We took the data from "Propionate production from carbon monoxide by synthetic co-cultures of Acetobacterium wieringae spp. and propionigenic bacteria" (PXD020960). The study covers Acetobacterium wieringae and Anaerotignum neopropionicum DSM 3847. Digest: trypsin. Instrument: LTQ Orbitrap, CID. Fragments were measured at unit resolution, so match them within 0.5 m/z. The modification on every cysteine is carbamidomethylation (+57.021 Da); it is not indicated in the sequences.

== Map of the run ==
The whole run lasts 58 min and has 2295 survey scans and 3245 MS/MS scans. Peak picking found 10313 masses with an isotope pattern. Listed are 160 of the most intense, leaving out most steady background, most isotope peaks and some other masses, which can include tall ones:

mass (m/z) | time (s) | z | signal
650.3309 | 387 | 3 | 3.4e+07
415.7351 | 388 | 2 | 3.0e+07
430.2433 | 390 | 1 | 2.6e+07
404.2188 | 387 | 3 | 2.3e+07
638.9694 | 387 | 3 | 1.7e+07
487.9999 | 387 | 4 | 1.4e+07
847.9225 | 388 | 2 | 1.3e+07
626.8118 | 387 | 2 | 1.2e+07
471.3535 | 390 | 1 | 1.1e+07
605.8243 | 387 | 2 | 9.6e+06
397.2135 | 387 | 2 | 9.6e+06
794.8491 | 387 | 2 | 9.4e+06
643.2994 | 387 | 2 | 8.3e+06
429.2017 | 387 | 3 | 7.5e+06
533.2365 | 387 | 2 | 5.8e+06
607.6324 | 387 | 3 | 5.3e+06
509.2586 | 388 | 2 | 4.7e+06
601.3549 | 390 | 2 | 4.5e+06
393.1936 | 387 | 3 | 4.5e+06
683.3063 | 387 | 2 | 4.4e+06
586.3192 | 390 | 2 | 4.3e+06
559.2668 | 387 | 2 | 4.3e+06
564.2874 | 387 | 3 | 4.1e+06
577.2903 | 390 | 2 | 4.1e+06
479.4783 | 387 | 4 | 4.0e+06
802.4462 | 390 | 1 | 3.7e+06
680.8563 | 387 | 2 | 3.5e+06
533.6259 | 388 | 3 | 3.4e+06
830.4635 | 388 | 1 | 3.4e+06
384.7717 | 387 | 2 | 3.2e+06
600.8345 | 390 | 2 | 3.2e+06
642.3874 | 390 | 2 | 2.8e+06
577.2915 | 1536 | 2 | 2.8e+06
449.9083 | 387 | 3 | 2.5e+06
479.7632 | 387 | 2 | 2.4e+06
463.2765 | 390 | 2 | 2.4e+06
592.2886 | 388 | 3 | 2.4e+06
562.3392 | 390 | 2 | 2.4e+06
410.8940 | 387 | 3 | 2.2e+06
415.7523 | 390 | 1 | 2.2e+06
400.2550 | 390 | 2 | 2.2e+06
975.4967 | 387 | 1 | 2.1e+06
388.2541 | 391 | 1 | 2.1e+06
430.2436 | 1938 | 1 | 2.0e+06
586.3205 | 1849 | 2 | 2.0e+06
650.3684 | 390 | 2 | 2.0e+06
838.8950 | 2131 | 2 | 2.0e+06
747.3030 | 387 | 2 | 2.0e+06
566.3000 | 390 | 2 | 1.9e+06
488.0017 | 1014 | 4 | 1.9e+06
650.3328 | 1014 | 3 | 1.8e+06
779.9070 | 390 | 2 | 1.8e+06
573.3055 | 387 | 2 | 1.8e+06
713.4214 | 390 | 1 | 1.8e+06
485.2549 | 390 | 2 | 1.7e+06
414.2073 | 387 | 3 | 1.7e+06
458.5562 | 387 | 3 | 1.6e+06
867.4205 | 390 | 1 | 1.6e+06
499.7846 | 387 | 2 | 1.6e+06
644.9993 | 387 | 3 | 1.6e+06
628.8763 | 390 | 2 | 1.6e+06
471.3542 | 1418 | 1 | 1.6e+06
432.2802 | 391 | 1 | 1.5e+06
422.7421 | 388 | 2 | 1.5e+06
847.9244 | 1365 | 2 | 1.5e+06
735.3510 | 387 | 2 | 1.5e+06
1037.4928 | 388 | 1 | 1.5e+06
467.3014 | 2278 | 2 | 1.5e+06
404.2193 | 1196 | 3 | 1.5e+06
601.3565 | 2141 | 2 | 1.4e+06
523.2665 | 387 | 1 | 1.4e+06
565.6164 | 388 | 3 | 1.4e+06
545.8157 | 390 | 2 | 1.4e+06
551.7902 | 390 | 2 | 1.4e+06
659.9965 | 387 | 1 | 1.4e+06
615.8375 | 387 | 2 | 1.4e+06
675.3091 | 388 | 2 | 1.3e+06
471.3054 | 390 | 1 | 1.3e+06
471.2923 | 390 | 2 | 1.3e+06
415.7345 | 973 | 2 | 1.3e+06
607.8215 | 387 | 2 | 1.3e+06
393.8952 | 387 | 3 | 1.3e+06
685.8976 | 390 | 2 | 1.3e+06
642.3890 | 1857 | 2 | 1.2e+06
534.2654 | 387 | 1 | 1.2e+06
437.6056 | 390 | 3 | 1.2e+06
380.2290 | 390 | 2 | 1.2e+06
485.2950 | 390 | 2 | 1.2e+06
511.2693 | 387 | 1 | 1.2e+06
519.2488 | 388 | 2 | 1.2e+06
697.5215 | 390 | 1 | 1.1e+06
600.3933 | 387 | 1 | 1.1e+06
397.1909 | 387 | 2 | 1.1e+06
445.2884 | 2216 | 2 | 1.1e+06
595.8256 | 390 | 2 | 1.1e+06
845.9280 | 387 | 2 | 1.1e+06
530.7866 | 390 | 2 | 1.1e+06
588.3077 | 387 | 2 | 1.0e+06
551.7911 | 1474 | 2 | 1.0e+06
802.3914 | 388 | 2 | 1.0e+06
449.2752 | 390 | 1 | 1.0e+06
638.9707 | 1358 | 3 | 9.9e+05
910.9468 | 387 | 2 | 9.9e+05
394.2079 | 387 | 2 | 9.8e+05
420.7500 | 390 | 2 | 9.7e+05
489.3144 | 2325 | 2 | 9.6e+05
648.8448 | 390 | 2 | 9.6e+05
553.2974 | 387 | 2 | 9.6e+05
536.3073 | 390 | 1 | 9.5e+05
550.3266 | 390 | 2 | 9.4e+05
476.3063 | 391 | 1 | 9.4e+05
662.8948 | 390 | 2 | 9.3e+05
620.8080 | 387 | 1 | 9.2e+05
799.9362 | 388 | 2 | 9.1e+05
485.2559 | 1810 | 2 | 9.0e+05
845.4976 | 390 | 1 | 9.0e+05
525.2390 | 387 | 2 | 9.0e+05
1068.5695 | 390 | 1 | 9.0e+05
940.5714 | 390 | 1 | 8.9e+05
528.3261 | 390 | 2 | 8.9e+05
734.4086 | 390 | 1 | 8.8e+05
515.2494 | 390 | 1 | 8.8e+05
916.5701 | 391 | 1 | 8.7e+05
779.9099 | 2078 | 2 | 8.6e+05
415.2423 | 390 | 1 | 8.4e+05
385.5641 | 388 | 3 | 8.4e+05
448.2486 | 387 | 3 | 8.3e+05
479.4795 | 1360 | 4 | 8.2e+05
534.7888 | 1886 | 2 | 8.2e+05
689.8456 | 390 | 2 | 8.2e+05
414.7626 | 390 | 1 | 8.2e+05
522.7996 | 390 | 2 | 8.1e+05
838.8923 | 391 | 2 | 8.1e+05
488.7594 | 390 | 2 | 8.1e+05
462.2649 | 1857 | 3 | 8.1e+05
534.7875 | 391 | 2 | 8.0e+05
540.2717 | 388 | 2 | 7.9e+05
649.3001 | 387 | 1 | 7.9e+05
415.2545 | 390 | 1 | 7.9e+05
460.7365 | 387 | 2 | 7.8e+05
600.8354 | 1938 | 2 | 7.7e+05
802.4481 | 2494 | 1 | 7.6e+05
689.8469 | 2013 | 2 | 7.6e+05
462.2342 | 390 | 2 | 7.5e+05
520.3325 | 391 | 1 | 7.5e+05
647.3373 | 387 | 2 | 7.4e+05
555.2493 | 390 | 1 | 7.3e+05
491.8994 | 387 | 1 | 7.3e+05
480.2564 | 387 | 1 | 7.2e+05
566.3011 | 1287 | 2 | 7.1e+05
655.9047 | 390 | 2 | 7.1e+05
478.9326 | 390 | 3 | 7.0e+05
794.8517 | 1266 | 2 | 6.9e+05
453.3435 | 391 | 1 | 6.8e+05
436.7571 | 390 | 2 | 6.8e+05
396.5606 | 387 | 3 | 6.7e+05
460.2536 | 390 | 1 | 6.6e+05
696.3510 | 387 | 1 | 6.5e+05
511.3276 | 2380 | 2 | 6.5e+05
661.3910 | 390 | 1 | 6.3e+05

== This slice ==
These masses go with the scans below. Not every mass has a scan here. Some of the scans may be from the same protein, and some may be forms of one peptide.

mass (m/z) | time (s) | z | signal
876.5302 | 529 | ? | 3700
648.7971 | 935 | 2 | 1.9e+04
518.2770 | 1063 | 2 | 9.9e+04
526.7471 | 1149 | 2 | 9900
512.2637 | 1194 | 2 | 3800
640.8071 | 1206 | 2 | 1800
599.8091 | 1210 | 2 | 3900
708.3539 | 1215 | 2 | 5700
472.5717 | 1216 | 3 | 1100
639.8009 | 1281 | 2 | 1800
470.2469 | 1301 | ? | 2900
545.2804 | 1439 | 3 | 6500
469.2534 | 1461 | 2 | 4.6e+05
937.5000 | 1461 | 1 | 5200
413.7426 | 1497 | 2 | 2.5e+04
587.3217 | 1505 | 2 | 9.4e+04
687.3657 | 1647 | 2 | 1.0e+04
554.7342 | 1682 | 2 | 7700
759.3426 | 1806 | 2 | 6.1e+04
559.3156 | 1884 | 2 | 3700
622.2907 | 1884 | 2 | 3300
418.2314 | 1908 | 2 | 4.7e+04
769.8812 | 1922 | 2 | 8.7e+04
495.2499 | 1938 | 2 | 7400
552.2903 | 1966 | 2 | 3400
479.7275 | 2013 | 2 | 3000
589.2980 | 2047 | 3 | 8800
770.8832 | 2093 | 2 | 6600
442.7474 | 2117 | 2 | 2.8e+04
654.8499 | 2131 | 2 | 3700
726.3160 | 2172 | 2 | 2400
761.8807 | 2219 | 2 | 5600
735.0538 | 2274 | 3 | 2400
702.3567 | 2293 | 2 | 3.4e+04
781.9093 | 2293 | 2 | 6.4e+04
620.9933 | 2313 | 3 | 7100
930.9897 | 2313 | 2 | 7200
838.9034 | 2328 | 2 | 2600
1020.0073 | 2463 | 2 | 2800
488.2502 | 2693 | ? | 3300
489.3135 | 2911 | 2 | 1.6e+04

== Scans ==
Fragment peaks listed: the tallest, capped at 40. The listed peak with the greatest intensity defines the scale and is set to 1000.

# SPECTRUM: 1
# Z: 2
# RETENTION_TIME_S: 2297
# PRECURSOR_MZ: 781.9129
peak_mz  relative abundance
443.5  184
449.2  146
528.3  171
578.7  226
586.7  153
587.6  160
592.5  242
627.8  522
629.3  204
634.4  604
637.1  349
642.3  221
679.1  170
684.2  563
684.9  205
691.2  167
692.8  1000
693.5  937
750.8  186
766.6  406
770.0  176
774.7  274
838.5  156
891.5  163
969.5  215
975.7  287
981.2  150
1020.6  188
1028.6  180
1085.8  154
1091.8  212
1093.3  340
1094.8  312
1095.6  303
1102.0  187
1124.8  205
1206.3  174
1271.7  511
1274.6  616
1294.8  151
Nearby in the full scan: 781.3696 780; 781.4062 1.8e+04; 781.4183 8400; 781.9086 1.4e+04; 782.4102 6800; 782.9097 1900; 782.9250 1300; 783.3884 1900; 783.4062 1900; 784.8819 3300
Fragment annotation: none made
Proposed peptide: unidentified

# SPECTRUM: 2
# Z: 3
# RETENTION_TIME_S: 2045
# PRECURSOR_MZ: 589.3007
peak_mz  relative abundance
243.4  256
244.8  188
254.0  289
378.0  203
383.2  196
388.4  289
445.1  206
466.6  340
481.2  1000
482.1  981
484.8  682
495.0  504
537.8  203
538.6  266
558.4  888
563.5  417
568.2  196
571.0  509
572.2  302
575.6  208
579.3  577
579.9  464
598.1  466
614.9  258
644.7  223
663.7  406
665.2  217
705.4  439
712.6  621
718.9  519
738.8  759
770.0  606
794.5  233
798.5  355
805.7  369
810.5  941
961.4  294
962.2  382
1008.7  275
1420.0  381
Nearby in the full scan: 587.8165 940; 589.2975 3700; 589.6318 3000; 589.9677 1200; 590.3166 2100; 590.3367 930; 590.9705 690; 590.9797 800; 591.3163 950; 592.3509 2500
Fragment annotation: 538.6 (y4); 798.5 (y6 +M(+15.99)I); 961.4 (y7 +Y); 481.2 (y7^2); 805.7 (y13^2); 254.0 (b2 +RP); 579.3 (b5 +PDL); 484.8 (b8^2 +PEY); 558.4 (b9^2 +M(+15.99)); 614.9 (b10^2 +I); 810.5 (b13^2 +DYI); 243.4 (y2-NH3)
Proposed peptide: RPPDLPEYM(+15.99)IDYIK, secure
Protein: Putative cysteine protease YraA (yraA, A0A1F2PE70, Acetobacterium wieringae)

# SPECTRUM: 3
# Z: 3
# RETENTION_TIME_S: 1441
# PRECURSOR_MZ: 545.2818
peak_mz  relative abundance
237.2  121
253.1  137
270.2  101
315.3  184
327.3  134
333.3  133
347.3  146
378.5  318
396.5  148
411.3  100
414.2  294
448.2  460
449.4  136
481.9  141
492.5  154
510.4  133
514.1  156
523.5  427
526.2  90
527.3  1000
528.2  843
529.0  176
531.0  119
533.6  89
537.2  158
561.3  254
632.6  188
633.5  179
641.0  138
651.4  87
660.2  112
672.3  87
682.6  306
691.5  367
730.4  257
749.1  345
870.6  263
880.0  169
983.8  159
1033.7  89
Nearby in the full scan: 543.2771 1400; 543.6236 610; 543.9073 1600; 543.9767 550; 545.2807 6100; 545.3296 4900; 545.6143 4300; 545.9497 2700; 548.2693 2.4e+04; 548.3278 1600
Fragment annotation: 448.2 (y4); 561.3 (y5 +I); 378.5 (y7^2 +GH); 870.6 (y8 +D); 492.5 (y9^2 +I); 641.0 (y12^2 +PSI); 691.5 (y13^2 +T); 749.1 (y14^2 +D); 253.1 (b2 +HD); 651.4 (b6); 537.2 (b10^2); 396.5 (b11^3 +I); 730.4 (b14^2 +VSS); 682.6 (y13-H2O^2); 449.4 (y4 M+1)
Proposed peptide: HDTPSIIDGHIVSSR, secure
Protein: Putative cysteine protease YraA (yraA, A0A1F2PE70, Acetobacterium wieringae)

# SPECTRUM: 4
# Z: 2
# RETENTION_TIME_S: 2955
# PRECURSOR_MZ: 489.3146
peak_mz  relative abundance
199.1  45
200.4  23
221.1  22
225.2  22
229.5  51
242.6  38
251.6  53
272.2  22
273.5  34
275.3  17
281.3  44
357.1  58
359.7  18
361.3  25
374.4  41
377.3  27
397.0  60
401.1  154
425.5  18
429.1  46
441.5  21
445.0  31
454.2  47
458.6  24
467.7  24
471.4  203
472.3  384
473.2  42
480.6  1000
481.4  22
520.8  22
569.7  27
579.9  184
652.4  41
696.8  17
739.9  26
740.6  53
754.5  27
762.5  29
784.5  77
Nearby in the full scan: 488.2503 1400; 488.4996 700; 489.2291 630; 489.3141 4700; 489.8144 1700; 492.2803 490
Fragment annotation: none made
Proposed peptide: none found

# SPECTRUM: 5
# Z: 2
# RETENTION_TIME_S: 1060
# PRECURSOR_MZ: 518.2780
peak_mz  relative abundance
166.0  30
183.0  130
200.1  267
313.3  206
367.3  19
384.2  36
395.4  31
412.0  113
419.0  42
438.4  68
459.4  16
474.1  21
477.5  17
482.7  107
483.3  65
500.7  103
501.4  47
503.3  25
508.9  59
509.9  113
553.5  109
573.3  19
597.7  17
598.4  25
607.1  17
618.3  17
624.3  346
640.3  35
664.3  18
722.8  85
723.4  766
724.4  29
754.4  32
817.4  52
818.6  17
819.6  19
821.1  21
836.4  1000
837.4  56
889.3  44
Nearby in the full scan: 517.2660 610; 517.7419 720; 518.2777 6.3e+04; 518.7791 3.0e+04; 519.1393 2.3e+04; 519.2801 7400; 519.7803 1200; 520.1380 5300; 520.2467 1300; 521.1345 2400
Fragment annotation: 438.4 (y3 +YQK); 553.5 (y4 +D); 624.3 (y5 +A); 723.4 (y6 +V); 836.4 (y7 +I); 419.0 (y7^2); 482.7 (y8^2 +Q); 200.1 (b2 +AQ); 313.3 (b3 +I); 412.0 (b4 +V); 483.3 (b5 +A); 598.4 (b6 +D); 183.0 (b2-NH3); 395.4 (b4-NH3); 384.2 (a4); 724.4 (y6 M+1); 837.4 (y7 M+1)
Proposed peptide: AQIVADYQK, secure
Protein: Small ribosomal subunit protein uS15 (rpsO, A0A1F2PFK1, Acetobacterium wieringae)

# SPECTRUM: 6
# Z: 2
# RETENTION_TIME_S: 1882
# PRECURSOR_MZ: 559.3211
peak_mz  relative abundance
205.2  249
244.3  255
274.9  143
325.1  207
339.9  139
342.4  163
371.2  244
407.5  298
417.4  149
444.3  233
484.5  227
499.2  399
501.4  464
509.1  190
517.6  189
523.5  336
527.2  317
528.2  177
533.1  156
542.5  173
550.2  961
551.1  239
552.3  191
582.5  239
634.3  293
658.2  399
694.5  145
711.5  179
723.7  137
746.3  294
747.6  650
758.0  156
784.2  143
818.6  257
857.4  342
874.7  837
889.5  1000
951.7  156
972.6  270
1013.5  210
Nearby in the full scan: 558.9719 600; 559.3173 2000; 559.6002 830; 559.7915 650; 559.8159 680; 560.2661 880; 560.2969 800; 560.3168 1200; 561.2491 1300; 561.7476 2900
Fragment annotation: 244.3 (y2 +PK); 407.5 (y3 +Y); 634.3 (y5 +NL); 747.6 (y6 +I); 818.6 (y7 +A); 889.5 (y8 +A); 371.2 (b4); 484.5 (b5 +I); 711.5 (b7 +NL); 874.7 (b8 +Y); 694.5 (b7-NH3); 550.2 (parent-H2O^2)
Proposed peptide: IDAAINLYPK, secure
Protein: Sialic acid TRAP transporter permease protein SiaT (siaT_2, A0A136WHL2, Anaerotignum neopropionicum)

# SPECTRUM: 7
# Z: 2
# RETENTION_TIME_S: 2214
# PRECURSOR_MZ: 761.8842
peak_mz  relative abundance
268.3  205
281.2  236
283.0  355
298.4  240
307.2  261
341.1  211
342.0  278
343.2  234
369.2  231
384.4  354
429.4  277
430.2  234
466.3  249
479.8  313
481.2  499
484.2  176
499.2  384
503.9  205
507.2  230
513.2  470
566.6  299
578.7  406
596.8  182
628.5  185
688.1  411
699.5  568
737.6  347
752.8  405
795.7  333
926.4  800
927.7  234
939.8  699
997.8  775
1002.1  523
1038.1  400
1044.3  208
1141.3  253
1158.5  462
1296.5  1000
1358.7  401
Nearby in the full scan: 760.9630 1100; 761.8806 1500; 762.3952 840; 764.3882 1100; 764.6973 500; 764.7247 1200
Fragment annotation: 566.6 (y5); 795.7 (y7 +ND); 926.4 (y8 +M); 997.8 (y9 +A); 499.2 (y9^2); 1296.5 (y12 +ADL); 298.4 (b3 +ILA); 1158.5 (b11); 1358.7 (b13-H2O); 752.8 (parent-H2O^2)
Proposed peptide: ILADLAMNDSNAFK, secure
Protein: Large ribosomal subunit protein bL20 (rplT, A0A5D0WJ32, Acetobacterium wieringae)

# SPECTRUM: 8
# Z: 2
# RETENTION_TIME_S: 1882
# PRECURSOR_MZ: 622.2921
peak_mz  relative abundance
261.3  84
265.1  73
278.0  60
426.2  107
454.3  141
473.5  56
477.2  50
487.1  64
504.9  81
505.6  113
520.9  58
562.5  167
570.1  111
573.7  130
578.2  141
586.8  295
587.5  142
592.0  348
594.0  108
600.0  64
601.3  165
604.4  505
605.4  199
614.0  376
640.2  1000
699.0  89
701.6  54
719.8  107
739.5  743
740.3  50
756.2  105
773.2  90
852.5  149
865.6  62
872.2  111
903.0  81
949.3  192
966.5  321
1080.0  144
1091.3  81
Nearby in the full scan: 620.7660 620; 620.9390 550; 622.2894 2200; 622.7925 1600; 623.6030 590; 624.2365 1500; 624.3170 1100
Fragment annotation: 454.3 (y3 +FCK); 640.2 (y5 +GE); 739.5 (y6 +V); 852.5 (y7 +L); 966.5 (y8 +N); 604.4 (b5); 477.2 (a4); 605.4 (b5 M+1)
Proposed peptide: YNNLVGEFCK, probable
Protein: C_GCAxxG_C_C family protein (FXB42_03145, A0A5D0WUM6, Acetobacterium wieringae)

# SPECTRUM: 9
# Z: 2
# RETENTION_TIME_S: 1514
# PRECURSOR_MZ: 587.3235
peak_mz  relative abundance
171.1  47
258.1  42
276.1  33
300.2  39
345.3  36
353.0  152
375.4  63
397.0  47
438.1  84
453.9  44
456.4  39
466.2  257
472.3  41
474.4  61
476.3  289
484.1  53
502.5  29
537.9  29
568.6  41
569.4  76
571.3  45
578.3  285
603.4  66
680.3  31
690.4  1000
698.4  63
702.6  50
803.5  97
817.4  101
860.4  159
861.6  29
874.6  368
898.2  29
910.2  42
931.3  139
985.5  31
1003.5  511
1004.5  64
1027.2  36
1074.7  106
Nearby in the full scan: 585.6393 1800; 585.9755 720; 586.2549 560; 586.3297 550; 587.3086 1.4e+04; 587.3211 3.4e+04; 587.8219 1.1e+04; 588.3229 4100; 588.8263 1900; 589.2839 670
Fragment annotation: 276.1 (y2 +EK); 375.4 (y3 +V); 476.3 (y4 +T); 702.6 (y6 +II); 817.4 (y7 +D); 874.6 (y8 +G); 438.1 (y8^2); 1003.5 (y9 +E); 502.5 (y9^2); 1074.7 (y10 +A); 537.9 (y10^2); 171.1 (b2 +VA); 300.2 (b3 +E); 472.3 (b5 +GD); 698.4 (b7 +II); 258.1 (y2-H2O); 571.3 (y5-H2O); 985.5 (y9-H2O); 680.3 (b7-H2O); 578.3 (parent-H2O^2); 1004.5 (y9 M+1)
Proposed peptide: VAEGDIITVEK, secure
Protein: Large ribosomal subunit protein bL21 (rplU, A0A136WDR7, Anaerotignum neopropionicum)

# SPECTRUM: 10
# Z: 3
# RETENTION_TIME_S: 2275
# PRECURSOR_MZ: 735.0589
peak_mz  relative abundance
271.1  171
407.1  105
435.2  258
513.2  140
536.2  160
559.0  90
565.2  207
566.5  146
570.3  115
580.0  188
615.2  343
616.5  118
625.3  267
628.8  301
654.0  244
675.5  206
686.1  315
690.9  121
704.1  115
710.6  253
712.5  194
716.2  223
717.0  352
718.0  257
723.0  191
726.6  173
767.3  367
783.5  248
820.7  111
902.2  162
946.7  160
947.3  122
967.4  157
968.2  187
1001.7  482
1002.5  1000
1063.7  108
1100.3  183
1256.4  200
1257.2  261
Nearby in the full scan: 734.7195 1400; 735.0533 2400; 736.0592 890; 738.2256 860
Fragment annotation: 686.1 (y6); 783.5 (y7 +P); 946.7 (y8 +Y); 767.3 (y13^2); 902.2 (y15^2 +IR); 1002.5 (y17^2 +AE); 271.1 (b3 +AQA); 513.2 (b5 +EI); 1256.4 (b11); 628.8 (b11^2); 570.3 (b10-H2O^2)
Proposed peptide: AQAEIRPDEM(+15.99)VYPLVVIDK isolated at M+1, probable
Protein: Kynurenine formamidase (kynB_2, A0A136WCL2, Anaerotignum neopropionicum)

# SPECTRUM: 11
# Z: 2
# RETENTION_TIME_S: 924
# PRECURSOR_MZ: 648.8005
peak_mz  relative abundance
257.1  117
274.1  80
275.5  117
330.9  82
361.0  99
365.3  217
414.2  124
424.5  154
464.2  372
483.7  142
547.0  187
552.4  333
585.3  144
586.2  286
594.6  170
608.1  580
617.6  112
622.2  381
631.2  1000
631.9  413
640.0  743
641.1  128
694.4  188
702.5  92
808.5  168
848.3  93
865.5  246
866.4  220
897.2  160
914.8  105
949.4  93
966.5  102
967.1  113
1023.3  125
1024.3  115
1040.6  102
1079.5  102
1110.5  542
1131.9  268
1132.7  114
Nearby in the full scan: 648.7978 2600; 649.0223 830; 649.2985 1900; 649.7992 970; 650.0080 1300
Fragment annotation: 365.3 (y3 +M(+15.99)AK); 464.2 (y4 +V); 694.4 (y6 +TE); 808.5 (y7 +N); 865.5 (y8 +G); 966.5 (y9 +T); 483.7 (y9^2); 1023.3 (y10 +G); 1110.5 (y11 +S); 274.1 (b2 +WS); 330.9 (b3 +G); 1079.5 (b10); 949.4 (y9-NH3); 414.2 (b4-H2O); 585.3 (b6-H2O); 586.2 (b6-NH3); 640.0 (parent-H2O^2)
Proposed peptide: WSGTGNTEVM(+15.99)AK, secure
Protein: Flavodoxin (CLNEO_22200, A0A136WCU3, Anaerotignum neopropionicum)

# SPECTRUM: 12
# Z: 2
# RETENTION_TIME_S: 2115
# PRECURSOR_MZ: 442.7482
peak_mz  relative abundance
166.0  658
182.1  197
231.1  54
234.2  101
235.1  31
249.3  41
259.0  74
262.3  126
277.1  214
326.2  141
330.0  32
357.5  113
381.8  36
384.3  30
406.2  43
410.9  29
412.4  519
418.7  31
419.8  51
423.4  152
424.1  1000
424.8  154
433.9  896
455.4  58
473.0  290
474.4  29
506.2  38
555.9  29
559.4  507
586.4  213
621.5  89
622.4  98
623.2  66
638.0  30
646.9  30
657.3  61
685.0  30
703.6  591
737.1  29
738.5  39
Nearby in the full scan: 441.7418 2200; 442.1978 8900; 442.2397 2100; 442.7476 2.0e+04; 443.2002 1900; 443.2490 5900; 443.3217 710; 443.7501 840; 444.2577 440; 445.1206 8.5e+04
Fragment annotation: 182.1 (y1 +Y); 326.2 (y3 +GS); 473.0 (y4 +F); 586.4 (y5 +L); 657.3 (y6 +A); 412.4 (b4); 559.4 (b5 +F); 703.6 (b7 +GS); 455.4 (y4-H2O); 738.5 (y7-H2O); 384.3 (a4); 433.9 (parent-H2O^2)
Proposed peptide: KVALFGSY, secure
Protein: Flavodoxin (CLNEO_22200, A0A136WCU3, Anaerotignum neopropionicum)

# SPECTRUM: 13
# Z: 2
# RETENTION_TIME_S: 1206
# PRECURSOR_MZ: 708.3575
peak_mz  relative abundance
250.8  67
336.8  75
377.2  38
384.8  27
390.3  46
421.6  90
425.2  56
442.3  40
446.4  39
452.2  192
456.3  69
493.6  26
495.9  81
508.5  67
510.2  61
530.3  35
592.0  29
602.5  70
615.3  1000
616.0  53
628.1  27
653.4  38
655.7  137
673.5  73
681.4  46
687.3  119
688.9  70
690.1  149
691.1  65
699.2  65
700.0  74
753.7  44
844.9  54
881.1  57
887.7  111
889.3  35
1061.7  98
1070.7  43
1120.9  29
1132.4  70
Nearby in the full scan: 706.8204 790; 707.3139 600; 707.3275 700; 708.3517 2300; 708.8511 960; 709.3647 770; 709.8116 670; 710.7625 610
Fragment annotation: 687.3 (y7); 889.3 (y9 +DS); 1061.7 (y11 +GD); 1132.4 (y12 +A); 615.3 (y13^2 +P); 699.2 (parent-H2O^2)
Proposed peptide: DAPAGDDSAAVTVVK, secure
Protein: D-methionine-binding lipoprotein MetQ (metQ, A0A136WEB0, Anaerotignum neopropionicum)

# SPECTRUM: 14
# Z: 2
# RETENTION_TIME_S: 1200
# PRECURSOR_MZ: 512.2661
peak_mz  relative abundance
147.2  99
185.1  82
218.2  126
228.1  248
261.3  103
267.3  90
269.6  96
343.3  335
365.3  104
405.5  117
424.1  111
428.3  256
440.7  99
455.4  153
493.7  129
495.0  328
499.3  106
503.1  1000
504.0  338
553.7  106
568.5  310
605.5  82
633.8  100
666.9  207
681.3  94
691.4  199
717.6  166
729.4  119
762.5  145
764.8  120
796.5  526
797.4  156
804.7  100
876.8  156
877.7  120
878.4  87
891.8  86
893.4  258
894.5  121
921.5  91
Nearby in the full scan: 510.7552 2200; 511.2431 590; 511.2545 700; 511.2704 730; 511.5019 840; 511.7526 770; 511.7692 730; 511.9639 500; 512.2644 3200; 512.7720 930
Fragment annotation: 147.2 (y1 +Q); 568.5 (y5); 681.3 (y6 +L); 796.5 (y7 +D); 343.3 (b3 +IND); 228.1 (y4^2 or b2); 503.1 (parent-H2O^2); 797.4 (y7 M+1)
Proposed peptide: INDLNGHLQ, secure
Protein: Small ribosomal subunit protein uS15 (rpsO, A0A1F2PFK1, Acetobacterium wieringae)

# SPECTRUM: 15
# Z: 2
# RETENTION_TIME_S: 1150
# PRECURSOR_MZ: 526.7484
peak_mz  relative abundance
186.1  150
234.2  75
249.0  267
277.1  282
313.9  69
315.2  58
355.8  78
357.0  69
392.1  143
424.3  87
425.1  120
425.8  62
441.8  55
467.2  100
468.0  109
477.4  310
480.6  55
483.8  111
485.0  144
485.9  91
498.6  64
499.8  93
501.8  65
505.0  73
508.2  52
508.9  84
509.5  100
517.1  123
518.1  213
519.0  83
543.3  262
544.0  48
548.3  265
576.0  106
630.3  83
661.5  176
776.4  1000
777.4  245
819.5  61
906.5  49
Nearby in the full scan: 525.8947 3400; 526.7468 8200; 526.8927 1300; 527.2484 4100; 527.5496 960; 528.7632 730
Fragment annotation: 234.2 (y2 +SK); 477.4 (y4 +NE); 548.3 (y5 +A); 661.5 (y6 +L); 776.4 (y7 +D); 277.1 (b2 +FE); 392.1 (b3 +D); 505.0 (b4 +L); 819.5 (b7 +ANE); 906.5 (b8 +S); 249.0 (a2); 518.1 (parent-H2O^2); 777.4 (y7 M+1)
Proposed peptide: FEDLANESK, secure
Protein: SEC-C domain-containing protein (ACWI_01540, A0A1F2PLG1, Acetobacterium wieringae)

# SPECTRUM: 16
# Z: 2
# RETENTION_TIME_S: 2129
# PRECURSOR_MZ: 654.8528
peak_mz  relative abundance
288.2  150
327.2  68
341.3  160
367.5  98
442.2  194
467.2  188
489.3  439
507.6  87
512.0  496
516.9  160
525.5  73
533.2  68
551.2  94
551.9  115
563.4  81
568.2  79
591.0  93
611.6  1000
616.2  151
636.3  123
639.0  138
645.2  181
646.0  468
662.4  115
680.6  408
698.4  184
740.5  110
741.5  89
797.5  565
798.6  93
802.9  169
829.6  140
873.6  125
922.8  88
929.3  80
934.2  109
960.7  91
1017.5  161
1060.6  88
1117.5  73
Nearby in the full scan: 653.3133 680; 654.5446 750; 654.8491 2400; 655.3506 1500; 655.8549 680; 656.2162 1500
Fragment annotation: 288.2 (y2 +LR); 611.6 (y5 +PII); 740.5 (y6 +E); 797.5 (y7 +G); 960.7 (y8 +Y); 1017.5 (y9 +G); 591.0 (y10^2 +Y); 512.0 (b5); 698.4 (b7 +GE); 551.2 (b6-H2O); 1117.5 (b11-NH3); 646.0 (parent-H2O^2); 798.6 (y7 M+1)
Proposed peptide: AGYGYGEPIILR, secure
Protein: PPC domain-containing protein (CLNEO_23010, A0A136WCY1, Anaerotignum neopropionicum)

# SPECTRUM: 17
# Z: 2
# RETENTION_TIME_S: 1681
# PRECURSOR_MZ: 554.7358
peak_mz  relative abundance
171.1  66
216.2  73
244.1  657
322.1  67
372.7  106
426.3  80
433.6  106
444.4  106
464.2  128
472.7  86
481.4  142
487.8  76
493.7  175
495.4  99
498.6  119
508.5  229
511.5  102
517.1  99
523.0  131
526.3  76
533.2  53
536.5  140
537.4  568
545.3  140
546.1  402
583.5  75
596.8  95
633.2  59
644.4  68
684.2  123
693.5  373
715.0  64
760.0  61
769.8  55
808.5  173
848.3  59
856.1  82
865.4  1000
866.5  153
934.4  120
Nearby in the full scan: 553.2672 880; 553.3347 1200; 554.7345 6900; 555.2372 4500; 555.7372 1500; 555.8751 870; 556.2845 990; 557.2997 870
Fragment annotation: 322.1 (y2 +M(+15.99)R); 508.5 (y3 +W); 693.5 (y5 +GQ); 808.5 (y6 +D); 865.4 (y7 +G); 433.6 (y7^2); 526.3 (y8^2 +W); 244.1 (b2 +GW); 934.4 (b8); 848.3 (y7-NH3); 583.5 (b6-H2O); 216.2 (a2); 546.1 (parent-H2O^2); 866.5 (y7 M+1)
Proposed peptide: GWGDGQWM(+15.99)R, secure
Protein: Flavodoxin (CLNEO_22200, A0A136WCU3, Anaerotignum neopropionicum)

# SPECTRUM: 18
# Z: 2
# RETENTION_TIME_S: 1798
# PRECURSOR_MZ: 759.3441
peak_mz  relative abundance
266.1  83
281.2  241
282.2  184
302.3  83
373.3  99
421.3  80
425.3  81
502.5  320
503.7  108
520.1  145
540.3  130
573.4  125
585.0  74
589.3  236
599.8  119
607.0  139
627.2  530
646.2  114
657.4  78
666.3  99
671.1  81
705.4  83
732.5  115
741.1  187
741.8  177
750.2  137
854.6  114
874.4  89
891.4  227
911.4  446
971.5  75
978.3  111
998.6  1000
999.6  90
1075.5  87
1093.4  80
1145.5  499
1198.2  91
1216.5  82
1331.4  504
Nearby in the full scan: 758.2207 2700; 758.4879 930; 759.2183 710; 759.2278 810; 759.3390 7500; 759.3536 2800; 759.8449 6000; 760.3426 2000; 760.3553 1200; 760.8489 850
Fragment annotation: 425.3 (y3 +YDK); 540.3 (y4 +D); 627.2 (y5 +S); 911.4 (y8 +GNI); 998.6 (y9 +S); 1145.5 (y10 +F); 573.4 (y10^2); 1216.5 (y11 +A); 1331.4 (y12 +D); 666.3 (y12^2); 302.3 (b3 +SVD); 373.3 (b4 +A); 520.1 (b5 +F); 607.0 (b6 +S); 891.4 (b9 +GNI); 978.3 (b10 +S); 1093.4 (b11 +D); 599.8 (y11-H2O^2); 657.4 (y12-H2O^2); 589.3 (b6-H2O); 646.2 (b7-H2O); 874.4 (b9-NH3); 1075.5 (b11-H2O); 999.6 (y9 M+1)
Proposed peptide: SVDAFSGNISDYDK, secure
Protein: Flavodoxin (CLNEO_22200, A0A136WCU3, Anaerotignum neopropionicum)

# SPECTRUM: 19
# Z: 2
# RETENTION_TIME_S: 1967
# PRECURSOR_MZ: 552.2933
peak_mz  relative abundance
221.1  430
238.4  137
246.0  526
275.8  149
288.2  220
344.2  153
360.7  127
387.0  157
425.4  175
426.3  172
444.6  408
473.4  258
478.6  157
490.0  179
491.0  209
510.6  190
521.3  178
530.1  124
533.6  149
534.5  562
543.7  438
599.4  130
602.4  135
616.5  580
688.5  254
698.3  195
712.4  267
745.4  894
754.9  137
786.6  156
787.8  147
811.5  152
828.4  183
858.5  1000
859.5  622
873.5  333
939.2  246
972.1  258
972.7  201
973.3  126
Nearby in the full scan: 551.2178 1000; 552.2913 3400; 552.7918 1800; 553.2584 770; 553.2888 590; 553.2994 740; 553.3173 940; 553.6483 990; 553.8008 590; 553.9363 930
Fragment annotation: 616.5 (y5); 745.4 (y6 +E); 858.5 (y7 +I); 972.7 (y8 +N); 246.0 (b2 +MN); 828.4 (b7); 698.3 (b6-NH3); 811.5 (b7-NH3); 599.4 (y5-NH3 or b5-NH3); 543.7 (parent-H2O^2); 859.5 (y7 M+1)
Proposed peptide: MNIEQVIEK, probable
Protein: Uncharacterized protein (FXB42_10500, A0A5D0WKQ8, Acetobacterium wieringae)

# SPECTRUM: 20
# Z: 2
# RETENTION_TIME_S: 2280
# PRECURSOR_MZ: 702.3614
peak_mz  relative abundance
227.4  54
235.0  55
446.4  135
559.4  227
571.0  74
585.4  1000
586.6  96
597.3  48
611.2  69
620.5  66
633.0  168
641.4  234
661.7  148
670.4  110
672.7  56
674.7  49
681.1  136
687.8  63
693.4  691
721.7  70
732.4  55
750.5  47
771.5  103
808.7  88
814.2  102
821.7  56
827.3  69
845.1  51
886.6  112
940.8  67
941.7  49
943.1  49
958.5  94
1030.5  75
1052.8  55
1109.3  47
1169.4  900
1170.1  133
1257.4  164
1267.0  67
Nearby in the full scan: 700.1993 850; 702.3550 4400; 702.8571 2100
Fragment annotation: 446.4 (y4); 559.4 (y5 +L); 771.5 (y7 +VL); 886.6 (y8 +D); 1169.4 (y11 +PGE); 585.4 (y11^2); 235.0 (b2 +M(+15.99)S); 633.0 (b6); 732.4 (b7 +V); 958.5 (b9 +LL); 1257.4 (b12 +GLE); 827.3 (b8-H2O); 693.4 (parent-H2O^2)
Proposed peptide: M(+15.99)SPGEDVLLGLEK, secure
Protein: PPC domain-containing protein (CLNEO_23010, A0A136WCY1, Anaerotignum neopropionicum)

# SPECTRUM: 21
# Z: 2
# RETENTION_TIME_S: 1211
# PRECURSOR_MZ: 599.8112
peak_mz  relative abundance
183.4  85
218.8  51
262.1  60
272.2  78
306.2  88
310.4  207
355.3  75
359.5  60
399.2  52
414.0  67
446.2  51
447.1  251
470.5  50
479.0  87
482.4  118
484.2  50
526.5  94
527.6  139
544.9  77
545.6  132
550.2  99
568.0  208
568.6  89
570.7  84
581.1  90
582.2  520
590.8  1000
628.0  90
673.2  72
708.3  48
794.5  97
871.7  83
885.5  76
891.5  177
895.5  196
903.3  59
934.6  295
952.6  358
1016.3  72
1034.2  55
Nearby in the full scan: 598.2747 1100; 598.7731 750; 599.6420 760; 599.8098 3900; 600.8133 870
Fragment annotation: 310.4 (y2 +YK); 794.5 (y7); 895.5 (y8 +T); 952.6 (y9 +G); 526.5 (y10^2 +V); 934.6 (y9-H2O); 590.8 (parent-H2O^2)
Proposed peptide: M(+15.99)VGTTAQLAYK, favoured
Protein: C_GCAxxG_C_C family protein (FXB42_03145, A0A5D0WUM6, Acetobacterium wieringae), if the peptide is right

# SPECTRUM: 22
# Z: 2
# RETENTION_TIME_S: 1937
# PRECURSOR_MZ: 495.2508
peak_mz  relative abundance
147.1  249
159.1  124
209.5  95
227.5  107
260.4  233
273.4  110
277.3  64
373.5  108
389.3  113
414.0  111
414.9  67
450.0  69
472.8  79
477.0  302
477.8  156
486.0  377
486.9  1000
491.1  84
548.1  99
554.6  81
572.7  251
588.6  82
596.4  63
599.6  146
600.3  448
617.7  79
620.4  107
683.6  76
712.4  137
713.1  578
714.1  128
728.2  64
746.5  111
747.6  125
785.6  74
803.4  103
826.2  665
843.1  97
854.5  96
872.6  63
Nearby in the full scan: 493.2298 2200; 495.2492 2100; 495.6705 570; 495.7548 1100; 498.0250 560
Fragment annotation: 147.1 (y1 +K); 260.4 (y2 +L); 373.5 (y3 +L); 617.7 (y5 +DE); 746.5 (y6 +E); 803.4 (y7 +G); 785.6 (y7-H2O); 712.4 (b6-H2O); 486.0 (parent-H2O^2)
Proposed peptide: WGEDELLK, favoured
Protein: O-acetyl-ADP-ribose deacetylase (ymdB, A0A136WIT6, Anaerotignum neopropionicum), if the peptide is right

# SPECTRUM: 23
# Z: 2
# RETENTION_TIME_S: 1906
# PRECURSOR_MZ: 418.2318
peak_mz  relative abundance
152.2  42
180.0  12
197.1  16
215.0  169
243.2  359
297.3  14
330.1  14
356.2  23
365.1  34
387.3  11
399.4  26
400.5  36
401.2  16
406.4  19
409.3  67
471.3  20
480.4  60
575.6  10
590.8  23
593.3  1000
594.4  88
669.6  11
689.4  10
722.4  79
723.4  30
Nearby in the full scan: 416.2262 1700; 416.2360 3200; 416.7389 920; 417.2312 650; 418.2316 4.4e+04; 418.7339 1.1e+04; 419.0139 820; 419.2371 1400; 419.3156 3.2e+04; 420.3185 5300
Fragment annotation: 365.1 (y3 +FAK); 480.4 (y4 +D); 593.3 (y5 +I); 722.4 (y6 +E); 243.2 (b2 +LE); 356.2 (b3 +I); 689.4 (b6 +DFA); 215.0 (a2); 409.3 (parent-H2O^2); 594.4 (y5 M+1); 723.4 (y6 M+1)
Proposed peptide: LEIDFAK, probable
Protein: SEC-C domain-containing protein (ACWI_01540, A0A1F2PLG1, Acetobacterium wieringae)

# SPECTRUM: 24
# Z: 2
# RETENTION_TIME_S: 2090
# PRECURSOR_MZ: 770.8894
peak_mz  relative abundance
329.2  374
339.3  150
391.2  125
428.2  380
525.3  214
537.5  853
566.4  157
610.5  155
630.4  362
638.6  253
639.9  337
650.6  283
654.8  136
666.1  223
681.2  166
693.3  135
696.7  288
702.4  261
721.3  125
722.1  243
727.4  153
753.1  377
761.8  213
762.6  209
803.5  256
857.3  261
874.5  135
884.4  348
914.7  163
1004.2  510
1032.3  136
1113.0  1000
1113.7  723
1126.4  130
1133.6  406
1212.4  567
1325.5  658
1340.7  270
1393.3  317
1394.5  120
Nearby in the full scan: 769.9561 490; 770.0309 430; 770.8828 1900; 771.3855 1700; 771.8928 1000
Fragment annotation: 537.5 (y4); 650.6 (y5 +I); 721.3 (y6 +A); 884.4 (y7 +Y); 1113.7 (y9 +ND); 1212.4 (y10 +V); 1325.5 (y11 +L); 727.4 (y12^2 +Q); 329.2 (b3 +SQL); 428.2 (b4 +V); 1133.6 (b10); 391.2 (y3-NH3); 525.3 (b5-NH3); 803.5 (b7-NH3); 874.5 (b8-NH3); 761.8 (parent-H2O^2)
Proposed peptide: SQLVNDYAIENFK, secure
Protein: C_GCAxxG_C_C family protein (FXB42_03145, A0A5D0WUM6, Acetobacterium wieringae)

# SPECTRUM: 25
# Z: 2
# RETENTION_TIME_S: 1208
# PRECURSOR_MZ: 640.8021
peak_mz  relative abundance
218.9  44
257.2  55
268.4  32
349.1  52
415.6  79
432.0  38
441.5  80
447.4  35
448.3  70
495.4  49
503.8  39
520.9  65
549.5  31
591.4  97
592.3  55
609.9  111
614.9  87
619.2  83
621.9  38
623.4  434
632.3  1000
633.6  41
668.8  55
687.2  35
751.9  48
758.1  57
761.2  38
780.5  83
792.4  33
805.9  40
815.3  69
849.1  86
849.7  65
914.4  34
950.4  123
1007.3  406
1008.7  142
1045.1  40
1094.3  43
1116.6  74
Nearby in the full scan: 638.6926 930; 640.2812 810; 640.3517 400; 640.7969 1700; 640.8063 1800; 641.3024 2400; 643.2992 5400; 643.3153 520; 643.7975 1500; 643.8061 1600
Compared with scan 11, the neutral mass is about 16.00 Da lighter. Moved by the same mass: scan 11's y3 to 349.1, y4 to 448.3, y7 to 792.4, y8 to 849.1, y9 to 950.4.
Fragment annotation: 349.1 (y3 +MAK); 448.3 (y4 +V); 792.4 (y7 +NTE); 849.1 (y8 +G); 950.4 (y9 +T); 1007.3 (y10 +G); 432.0 (b4); 687.2 (b7-NH3); 815.3 (b8-H2O); 914.4 (b9-H2O)
Proposed peptide: WSGTGNTEVMAK, secure
Protein: Flavodoxin (CLNEO_22200, A0A136WCU3, Anaerotignum neopropionicum)

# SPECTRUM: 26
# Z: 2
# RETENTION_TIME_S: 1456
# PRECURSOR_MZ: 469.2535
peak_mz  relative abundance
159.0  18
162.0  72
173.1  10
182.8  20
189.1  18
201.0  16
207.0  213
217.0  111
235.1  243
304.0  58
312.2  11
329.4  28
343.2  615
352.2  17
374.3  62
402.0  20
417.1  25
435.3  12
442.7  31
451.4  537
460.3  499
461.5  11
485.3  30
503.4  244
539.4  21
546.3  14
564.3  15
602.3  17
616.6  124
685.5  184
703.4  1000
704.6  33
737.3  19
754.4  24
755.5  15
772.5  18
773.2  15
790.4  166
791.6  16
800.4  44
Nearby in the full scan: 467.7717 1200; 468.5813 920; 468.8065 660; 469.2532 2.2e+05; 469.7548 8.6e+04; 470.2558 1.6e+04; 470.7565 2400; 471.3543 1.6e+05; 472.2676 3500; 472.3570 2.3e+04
Fragment annotation: 374.3 (y4); 503.4 (y5 +E); 616.6 (y6 +I); 703.4 (y7 +S); 790.4 (y8 +S); 235.1 (b2 +FS); 485.3 (y5-H2O); 685.5 (y7-H2O); 343.2 (y7-H2O^2); 217.0 (b2-H2O); 304.0 (b3-H2O); 417.1 (b4-H2O); 207.0 (a2); 460.3 (parent-H2O^2); 704.6 (y7 M+1)
Proposed peptide: FSSIEGGLK, secure
Protein: Flavodoxin (CLNEO_22200, A0A136WCU3, Anaerotignum neopropionicum)

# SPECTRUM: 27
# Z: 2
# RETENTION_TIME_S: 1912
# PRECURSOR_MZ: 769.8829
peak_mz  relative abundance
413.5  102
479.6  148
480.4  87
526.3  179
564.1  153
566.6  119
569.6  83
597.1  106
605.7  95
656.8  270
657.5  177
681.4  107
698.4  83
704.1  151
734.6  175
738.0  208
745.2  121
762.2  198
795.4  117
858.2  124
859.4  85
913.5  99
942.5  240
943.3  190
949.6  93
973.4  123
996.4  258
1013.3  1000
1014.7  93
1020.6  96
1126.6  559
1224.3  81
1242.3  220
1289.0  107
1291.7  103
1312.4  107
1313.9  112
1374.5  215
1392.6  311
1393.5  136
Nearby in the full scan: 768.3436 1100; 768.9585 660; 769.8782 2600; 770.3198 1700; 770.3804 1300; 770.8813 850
Relative to scan 7, this peptide measures about 16.00 Da heavier. Recurring here: that scan's y7. Shifted by that mass: that scan's y8 to 942.5, y9 to 1013.3, y12 to 1312.4.
Fragment annotation: 681.4 (y6); 795.4 (y7 +N); 942.5 (y8 +M(+15.99)); 1013.3 (y9 +A); 1126.6 (y10 +L); 564.1 (y10^2); 1312.4 (y12 +AD); 656.8 (y12^2); 413.5 (b4); 526.3 (b5 +L); 597.1 (b6 +A); 973.4 (b9 +M(+15.99)ND); 1392.6 (b13); 996.4 (y9-NH3); 1393.5 (b13 M+1)
Proposed peptide: ILADLAM(+15.99)NDSNAFK, secure
Protein: Large ribosomal subunit protein bL20 (rplT, A0A5D0WJ32, Acetobacterium wieringae)

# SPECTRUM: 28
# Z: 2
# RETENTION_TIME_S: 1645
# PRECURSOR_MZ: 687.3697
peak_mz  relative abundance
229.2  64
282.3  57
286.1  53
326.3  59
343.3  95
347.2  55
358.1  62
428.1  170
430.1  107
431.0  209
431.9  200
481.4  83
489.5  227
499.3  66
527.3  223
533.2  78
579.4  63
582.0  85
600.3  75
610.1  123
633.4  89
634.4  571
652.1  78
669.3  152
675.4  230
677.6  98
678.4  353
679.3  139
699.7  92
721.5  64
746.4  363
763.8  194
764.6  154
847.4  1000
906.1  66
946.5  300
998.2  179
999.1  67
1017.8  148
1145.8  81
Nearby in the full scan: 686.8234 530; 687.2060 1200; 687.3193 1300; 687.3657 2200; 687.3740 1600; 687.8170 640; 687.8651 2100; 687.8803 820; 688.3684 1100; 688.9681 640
Fragment annotation: 489.5 (y5); 675.4 (y7 +SV); 746.4 (y8 +A); 847.4 (y9 +T); 946.5 (y10 +V); 1017.8 (y11 +A); 1145.8 (y13 +GA); 229.2 (b2 +VE); 286.1 (b3 +G); 428.1 (b5 +AA); 527.3 (b6 +V); 358.1 (y4-H2O); 499.3 (a6); 600.3 (a7); 678.4 (parent-H2O^2)
Proposed peptide: VEGAAVTASVLGDGK, secure
Protein: Large ribosomal subunit protein bL21 (rplU, A0A136WDR7, Anaerotignum neopropionicum)

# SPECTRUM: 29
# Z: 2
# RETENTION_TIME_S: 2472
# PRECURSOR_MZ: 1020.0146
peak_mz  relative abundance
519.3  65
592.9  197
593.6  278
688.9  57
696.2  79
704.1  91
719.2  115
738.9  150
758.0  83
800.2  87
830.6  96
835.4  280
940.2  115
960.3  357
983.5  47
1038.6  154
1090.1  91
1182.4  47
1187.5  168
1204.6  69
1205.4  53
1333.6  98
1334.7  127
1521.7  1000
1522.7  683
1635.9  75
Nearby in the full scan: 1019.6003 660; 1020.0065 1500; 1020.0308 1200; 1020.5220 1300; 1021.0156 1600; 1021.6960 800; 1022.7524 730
Fragment annotation: 835.4 (y7); 1182.4 (y10 +EAF); 1521.7 (y13 +PQN); 1204.6 (b10); 1333.6 (b11 +E); 704.1 (y12-H2O^2); 1187.5 (b10-NH3); 1205.4 (b10 M+1); 1522.7 (y13 M+1)
Proposed peptide: YLQIPQNEAFELPYGEK, probable
Protein: C_GCAxxG_C_C family protein (FXB42_03145, A0A5D0WUM6, Acetobacterium wieringae)

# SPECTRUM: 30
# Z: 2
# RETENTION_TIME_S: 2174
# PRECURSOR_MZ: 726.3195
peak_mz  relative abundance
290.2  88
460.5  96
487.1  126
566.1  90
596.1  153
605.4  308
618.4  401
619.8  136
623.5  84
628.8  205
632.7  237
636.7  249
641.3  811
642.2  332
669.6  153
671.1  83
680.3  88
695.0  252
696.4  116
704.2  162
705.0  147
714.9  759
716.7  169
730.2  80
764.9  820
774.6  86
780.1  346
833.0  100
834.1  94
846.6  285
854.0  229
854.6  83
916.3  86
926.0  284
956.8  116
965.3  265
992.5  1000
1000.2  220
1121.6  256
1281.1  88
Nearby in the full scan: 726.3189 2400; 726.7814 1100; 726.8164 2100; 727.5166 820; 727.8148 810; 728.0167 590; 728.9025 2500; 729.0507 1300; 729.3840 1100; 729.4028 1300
Fragment annotation: 992.5 (y8); 1121.6 (y9 +E); 641.3 (y10^2 +C); 460.5 (b4); 704.2 (b6 +PF)
Proposed peptide: GICEPFEDWNGK, probable
Protein: C_GCAxxG_C_C family protein (FXB42_03145, A0A5D0WUM6, Acetobacterium wieringae)

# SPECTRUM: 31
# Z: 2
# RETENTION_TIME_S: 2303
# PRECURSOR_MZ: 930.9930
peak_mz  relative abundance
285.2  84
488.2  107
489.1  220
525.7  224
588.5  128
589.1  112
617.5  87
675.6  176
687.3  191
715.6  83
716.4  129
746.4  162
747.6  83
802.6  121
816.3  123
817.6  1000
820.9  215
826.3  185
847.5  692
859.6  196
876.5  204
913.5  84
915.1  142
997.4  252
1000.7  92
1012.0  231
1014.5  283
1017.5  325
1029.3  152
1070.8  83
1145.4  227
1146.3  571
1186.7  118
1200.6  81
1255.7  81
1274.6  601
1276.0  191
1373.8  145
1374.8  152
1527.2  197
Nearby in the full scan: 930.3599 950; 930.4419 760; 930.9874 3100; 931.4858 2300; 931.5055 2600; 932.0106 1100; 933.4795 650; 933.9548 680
Compared with scan 28, the neutral mass is about 487.25 Da heavier. The peaks in common include that scan's y5, y7, y8, y9, y11 and y13. Shifted by that mass: that scan's b2 to 716.4 (b7 here), b6 to 1014.5 (b11 here).
Fragment annotation: 489.1 (y5); 588.5 (y6 +V); 675.6 (y7 +S); 746.4 (y8 +A); 847.5 (y9 +T); 1017.5 (y11 +AV); 1145.4 (y13 +GA); 1274.6 (y14 +E); 1373.8 (y15 +V); 687.3 (y15^2); 817.6 (y17^2 +PY); 488.2 (b5); 716.4 (b7 +VE); 1014.5 (b11); 1186.7 (b13 +TA); 826.3 (b9-H2O); 1255.7 (b14-H2O); 816.3 (a9); 1374.8 (y15 M+1)
Proposed peptide: VGAPYVEGAAVTASVLGDGK, secure
Protein: Large ribosomal subunit protein bL21 (rplU, A0A136WDR7, Anaerotignum neopropionicum)

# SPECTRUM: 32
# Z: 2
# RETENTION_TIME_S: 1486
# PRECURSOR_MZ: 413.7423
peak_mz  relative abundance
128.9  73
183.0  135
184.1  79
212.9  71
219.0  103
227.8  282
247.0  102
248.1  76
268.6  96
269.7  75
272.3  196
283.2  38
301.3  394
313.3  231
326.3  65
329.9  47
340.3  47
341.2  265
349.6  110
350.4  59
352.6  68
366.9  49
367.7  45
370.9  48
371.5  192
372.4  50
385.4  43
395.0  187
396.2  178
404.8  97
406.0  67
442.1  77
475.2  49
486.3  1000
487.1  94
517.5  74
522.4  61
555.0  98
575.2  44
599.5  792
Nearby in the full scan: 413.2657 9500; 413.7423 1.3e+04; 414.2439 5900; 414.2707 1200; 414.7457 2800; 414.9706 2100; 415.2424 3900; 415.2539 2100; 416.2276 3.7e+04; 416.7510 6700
Fragment annotation: 272.3 (y2 +PR); 486.3 (y4 +DV); 599.5 (y5 +L); 128.9 (b2 +AG); 341.2 (b4 +VL); 404.8 (parent-H2O^2); 487.1 (y4 M+1)
Proposed peptide: AGVLDVPR, probable
Protein: C_GCAxxG_C_C family protein (FXB42_03145, A0A5D0WUM6, Acetobacterium wieringae)

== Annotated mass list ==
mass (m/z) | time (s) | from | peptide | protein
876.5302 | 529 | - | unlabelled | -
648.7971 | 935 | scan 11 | WSGTGNTEVM(+15.99)AK | Flavodoxin (A0A136WCU3)
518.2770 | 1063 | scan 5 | AQIVADYQK | rpsO
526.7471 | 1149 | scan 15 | FEDLANESK | SEC-C domain-containing protein (A0A1F2PLG1)
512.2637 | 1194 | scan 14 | INDLNGHLQ | rpsO
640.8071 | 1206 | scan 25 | WSGTGNTEVMAK | Flavodoxin (A0A136WCU3)
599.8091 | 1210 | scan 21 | M(+15.99)VGTTAQLAYK (uncertain) | C_GCAxxG_C_C family protein (A0A5D0WUM6), if the peptide is right
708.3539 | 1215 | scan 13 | DAPAGDDSAAVTVVK | metQ
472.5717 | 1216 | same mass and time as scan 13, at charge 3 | DAPAGDDSAAVTVVK | metQ
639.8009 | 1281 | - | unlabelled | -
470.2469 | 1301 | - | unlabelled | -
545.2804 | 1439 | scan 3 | HDTPSIIDGHIVSSR | yraA
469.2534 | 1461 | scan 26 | FSSIEGGLK | Flavodoxin (A0A136WCU3)
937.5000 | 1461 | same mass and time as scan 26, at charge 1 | FSSIEGGLK | Flavodoxin (A0A136WCU3)
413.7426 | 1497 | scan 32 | AGVLDVPR | C_GCAxxG_C_C family protein (A0A5D0WUM6)
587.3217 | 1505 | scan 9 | VAEGDIITVEK | rplU
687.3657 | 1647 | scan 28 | VEGAAVTASVLGDGK | rplU
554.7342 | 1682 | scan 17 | GWGDGQWM(+15.99)R | Flavodoxin (A0A136WCU3)
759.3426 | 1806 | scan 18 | SVDAFSGNISDYDK | Flavodoxin (A0A136WCU3)
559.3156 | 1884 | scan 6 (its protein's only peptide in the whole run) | IDAAINLYPK | Sialic acid TRAP transporter permease protein SiaT (A0A136WHL2) (rests on one peptide)
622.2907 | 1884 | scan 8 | YNNLVGEFCK | C_GCAxxG_C_C family protein (A0A5D0WUM6)
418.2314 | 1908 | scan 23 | LEIDFAK | SEC-C domain-containing protein (A0A1F2PLG1)
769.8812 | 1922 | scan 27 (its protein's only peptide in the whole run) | ILADLAM(+15.99)NDSNAFK | rplT (rests on one peptide)
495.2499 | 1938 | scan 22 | WGEDELLK (uncertain) | ymdB, if the peptide is right
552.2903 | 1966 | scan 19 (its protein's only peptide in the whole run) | MNIEQVIEK | Uncharacterized protein (A0A5D0WKQ8) (rests on one peptide)
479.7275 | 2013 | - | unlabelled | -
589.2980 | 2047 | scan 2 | RPPDLPEYM(+15.99)IDYIK | yraA
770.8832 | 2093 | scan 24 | SQLVNDYAIENFK | C_GCAxxG_C_C family protein (A0A5D0WUM6)
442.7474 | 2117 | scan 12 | KVALFGSY | Flavodoxin (A0A136WCU3)
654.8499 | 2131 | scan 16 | AGYGYGEPIILR | PPC domain-containing protein (A0A136WCY1)
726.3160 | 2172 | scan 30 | GICEPFEDWNGK | C_GCAxxG_C_C family protein (A0A5D0WUM6)
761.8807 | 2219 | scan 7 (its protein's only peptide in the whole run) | ILADLAMNDSNAFK | rplT (rests on one peptide)
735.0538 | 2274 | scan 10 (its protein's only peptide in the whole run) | AQAEIRPDEM(+15.99)VYPLVVIDK isolated at M+1 | Kynurenine formamidase (A0A136WCL2) (rests on one peptide)
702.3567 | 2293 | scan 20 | M(+15.99)SPGEDVLLGLEK | PPC domain-containing protein (A0A136WCY1)
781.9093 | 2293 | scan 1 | unlabelled | -
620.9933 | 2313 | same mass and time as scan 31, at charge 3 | VGAPYVEGAAVTASVLGDGK | rplU
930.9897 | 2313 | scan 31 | VGAPYVEGAAVTASVLGDGK | rplU
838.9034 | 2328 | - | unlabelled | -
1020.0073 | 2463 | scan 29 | YLQIPQNEAFELPYGEK | C_GCAxxG_C_C family protein (A0A5D0WUM6)
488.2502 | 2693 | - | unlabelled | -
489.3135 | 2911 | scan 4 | unlabelled | -

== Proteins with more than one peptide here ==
- Scans 2 and 3: 2 peptides of Putative cysteine protease YraA (yraA, A0A1F2PE70, Acetobacterium wieringae). These scans cover residues 139-167 of its 173 residues.
- Scans 5 and 14: 2 peptides of Small ribosomal subunit protein uS15 (rpsO, A0A1F2PFK1, Acetobacterium wieringae). These scans cover residues 8-16 and 35-43 of its 88 residues.
- Scans 8, 24, 29, 30 and 32: 5 peptides of C_GCAxxG_C_C family protein (FXB42_03145, A0A5D0WUM6, Acetobacterium wieringae). These scans cover residues 8-20, 36-43, 102-111, 120-131 and 151-167 of its 174 residues. Scan 21 may belong here too.
- Scans 9, 28 and 31: 3 peptides of Large ribosomal subunit protein bL21 (rplU, A0A136WDR7, Anaerotignum neopropionicum). These scans cover residues 14-24 and 49-68 of its 101 residues.
- Scans 11, 12, 17, 18, 25 and 26: 5 peptides of Flavodoxin (CLNEO_22200, A0A136WCU3, Anaerotignum neopropionicum). These scans cover residues 8-19, 33-46, 68-76 and 79-95 of its 137 residues.
- Scans 15 and 23: 2 peptides of SEC-C domain-containing protein (ACWI_01540, A0A1F2PLG1, Acetobacterium wieringae). These scans cover residues 51-59 and 93-99 of its 166 residues.
- Scans 16 and 20: 2 peptides of PPC domain-containing protein (CLNEO_23010, A0A136WCY1, Anaerotignum neopropionicum). These scans cover residues 17-29 and 64-75 of its 155 residues.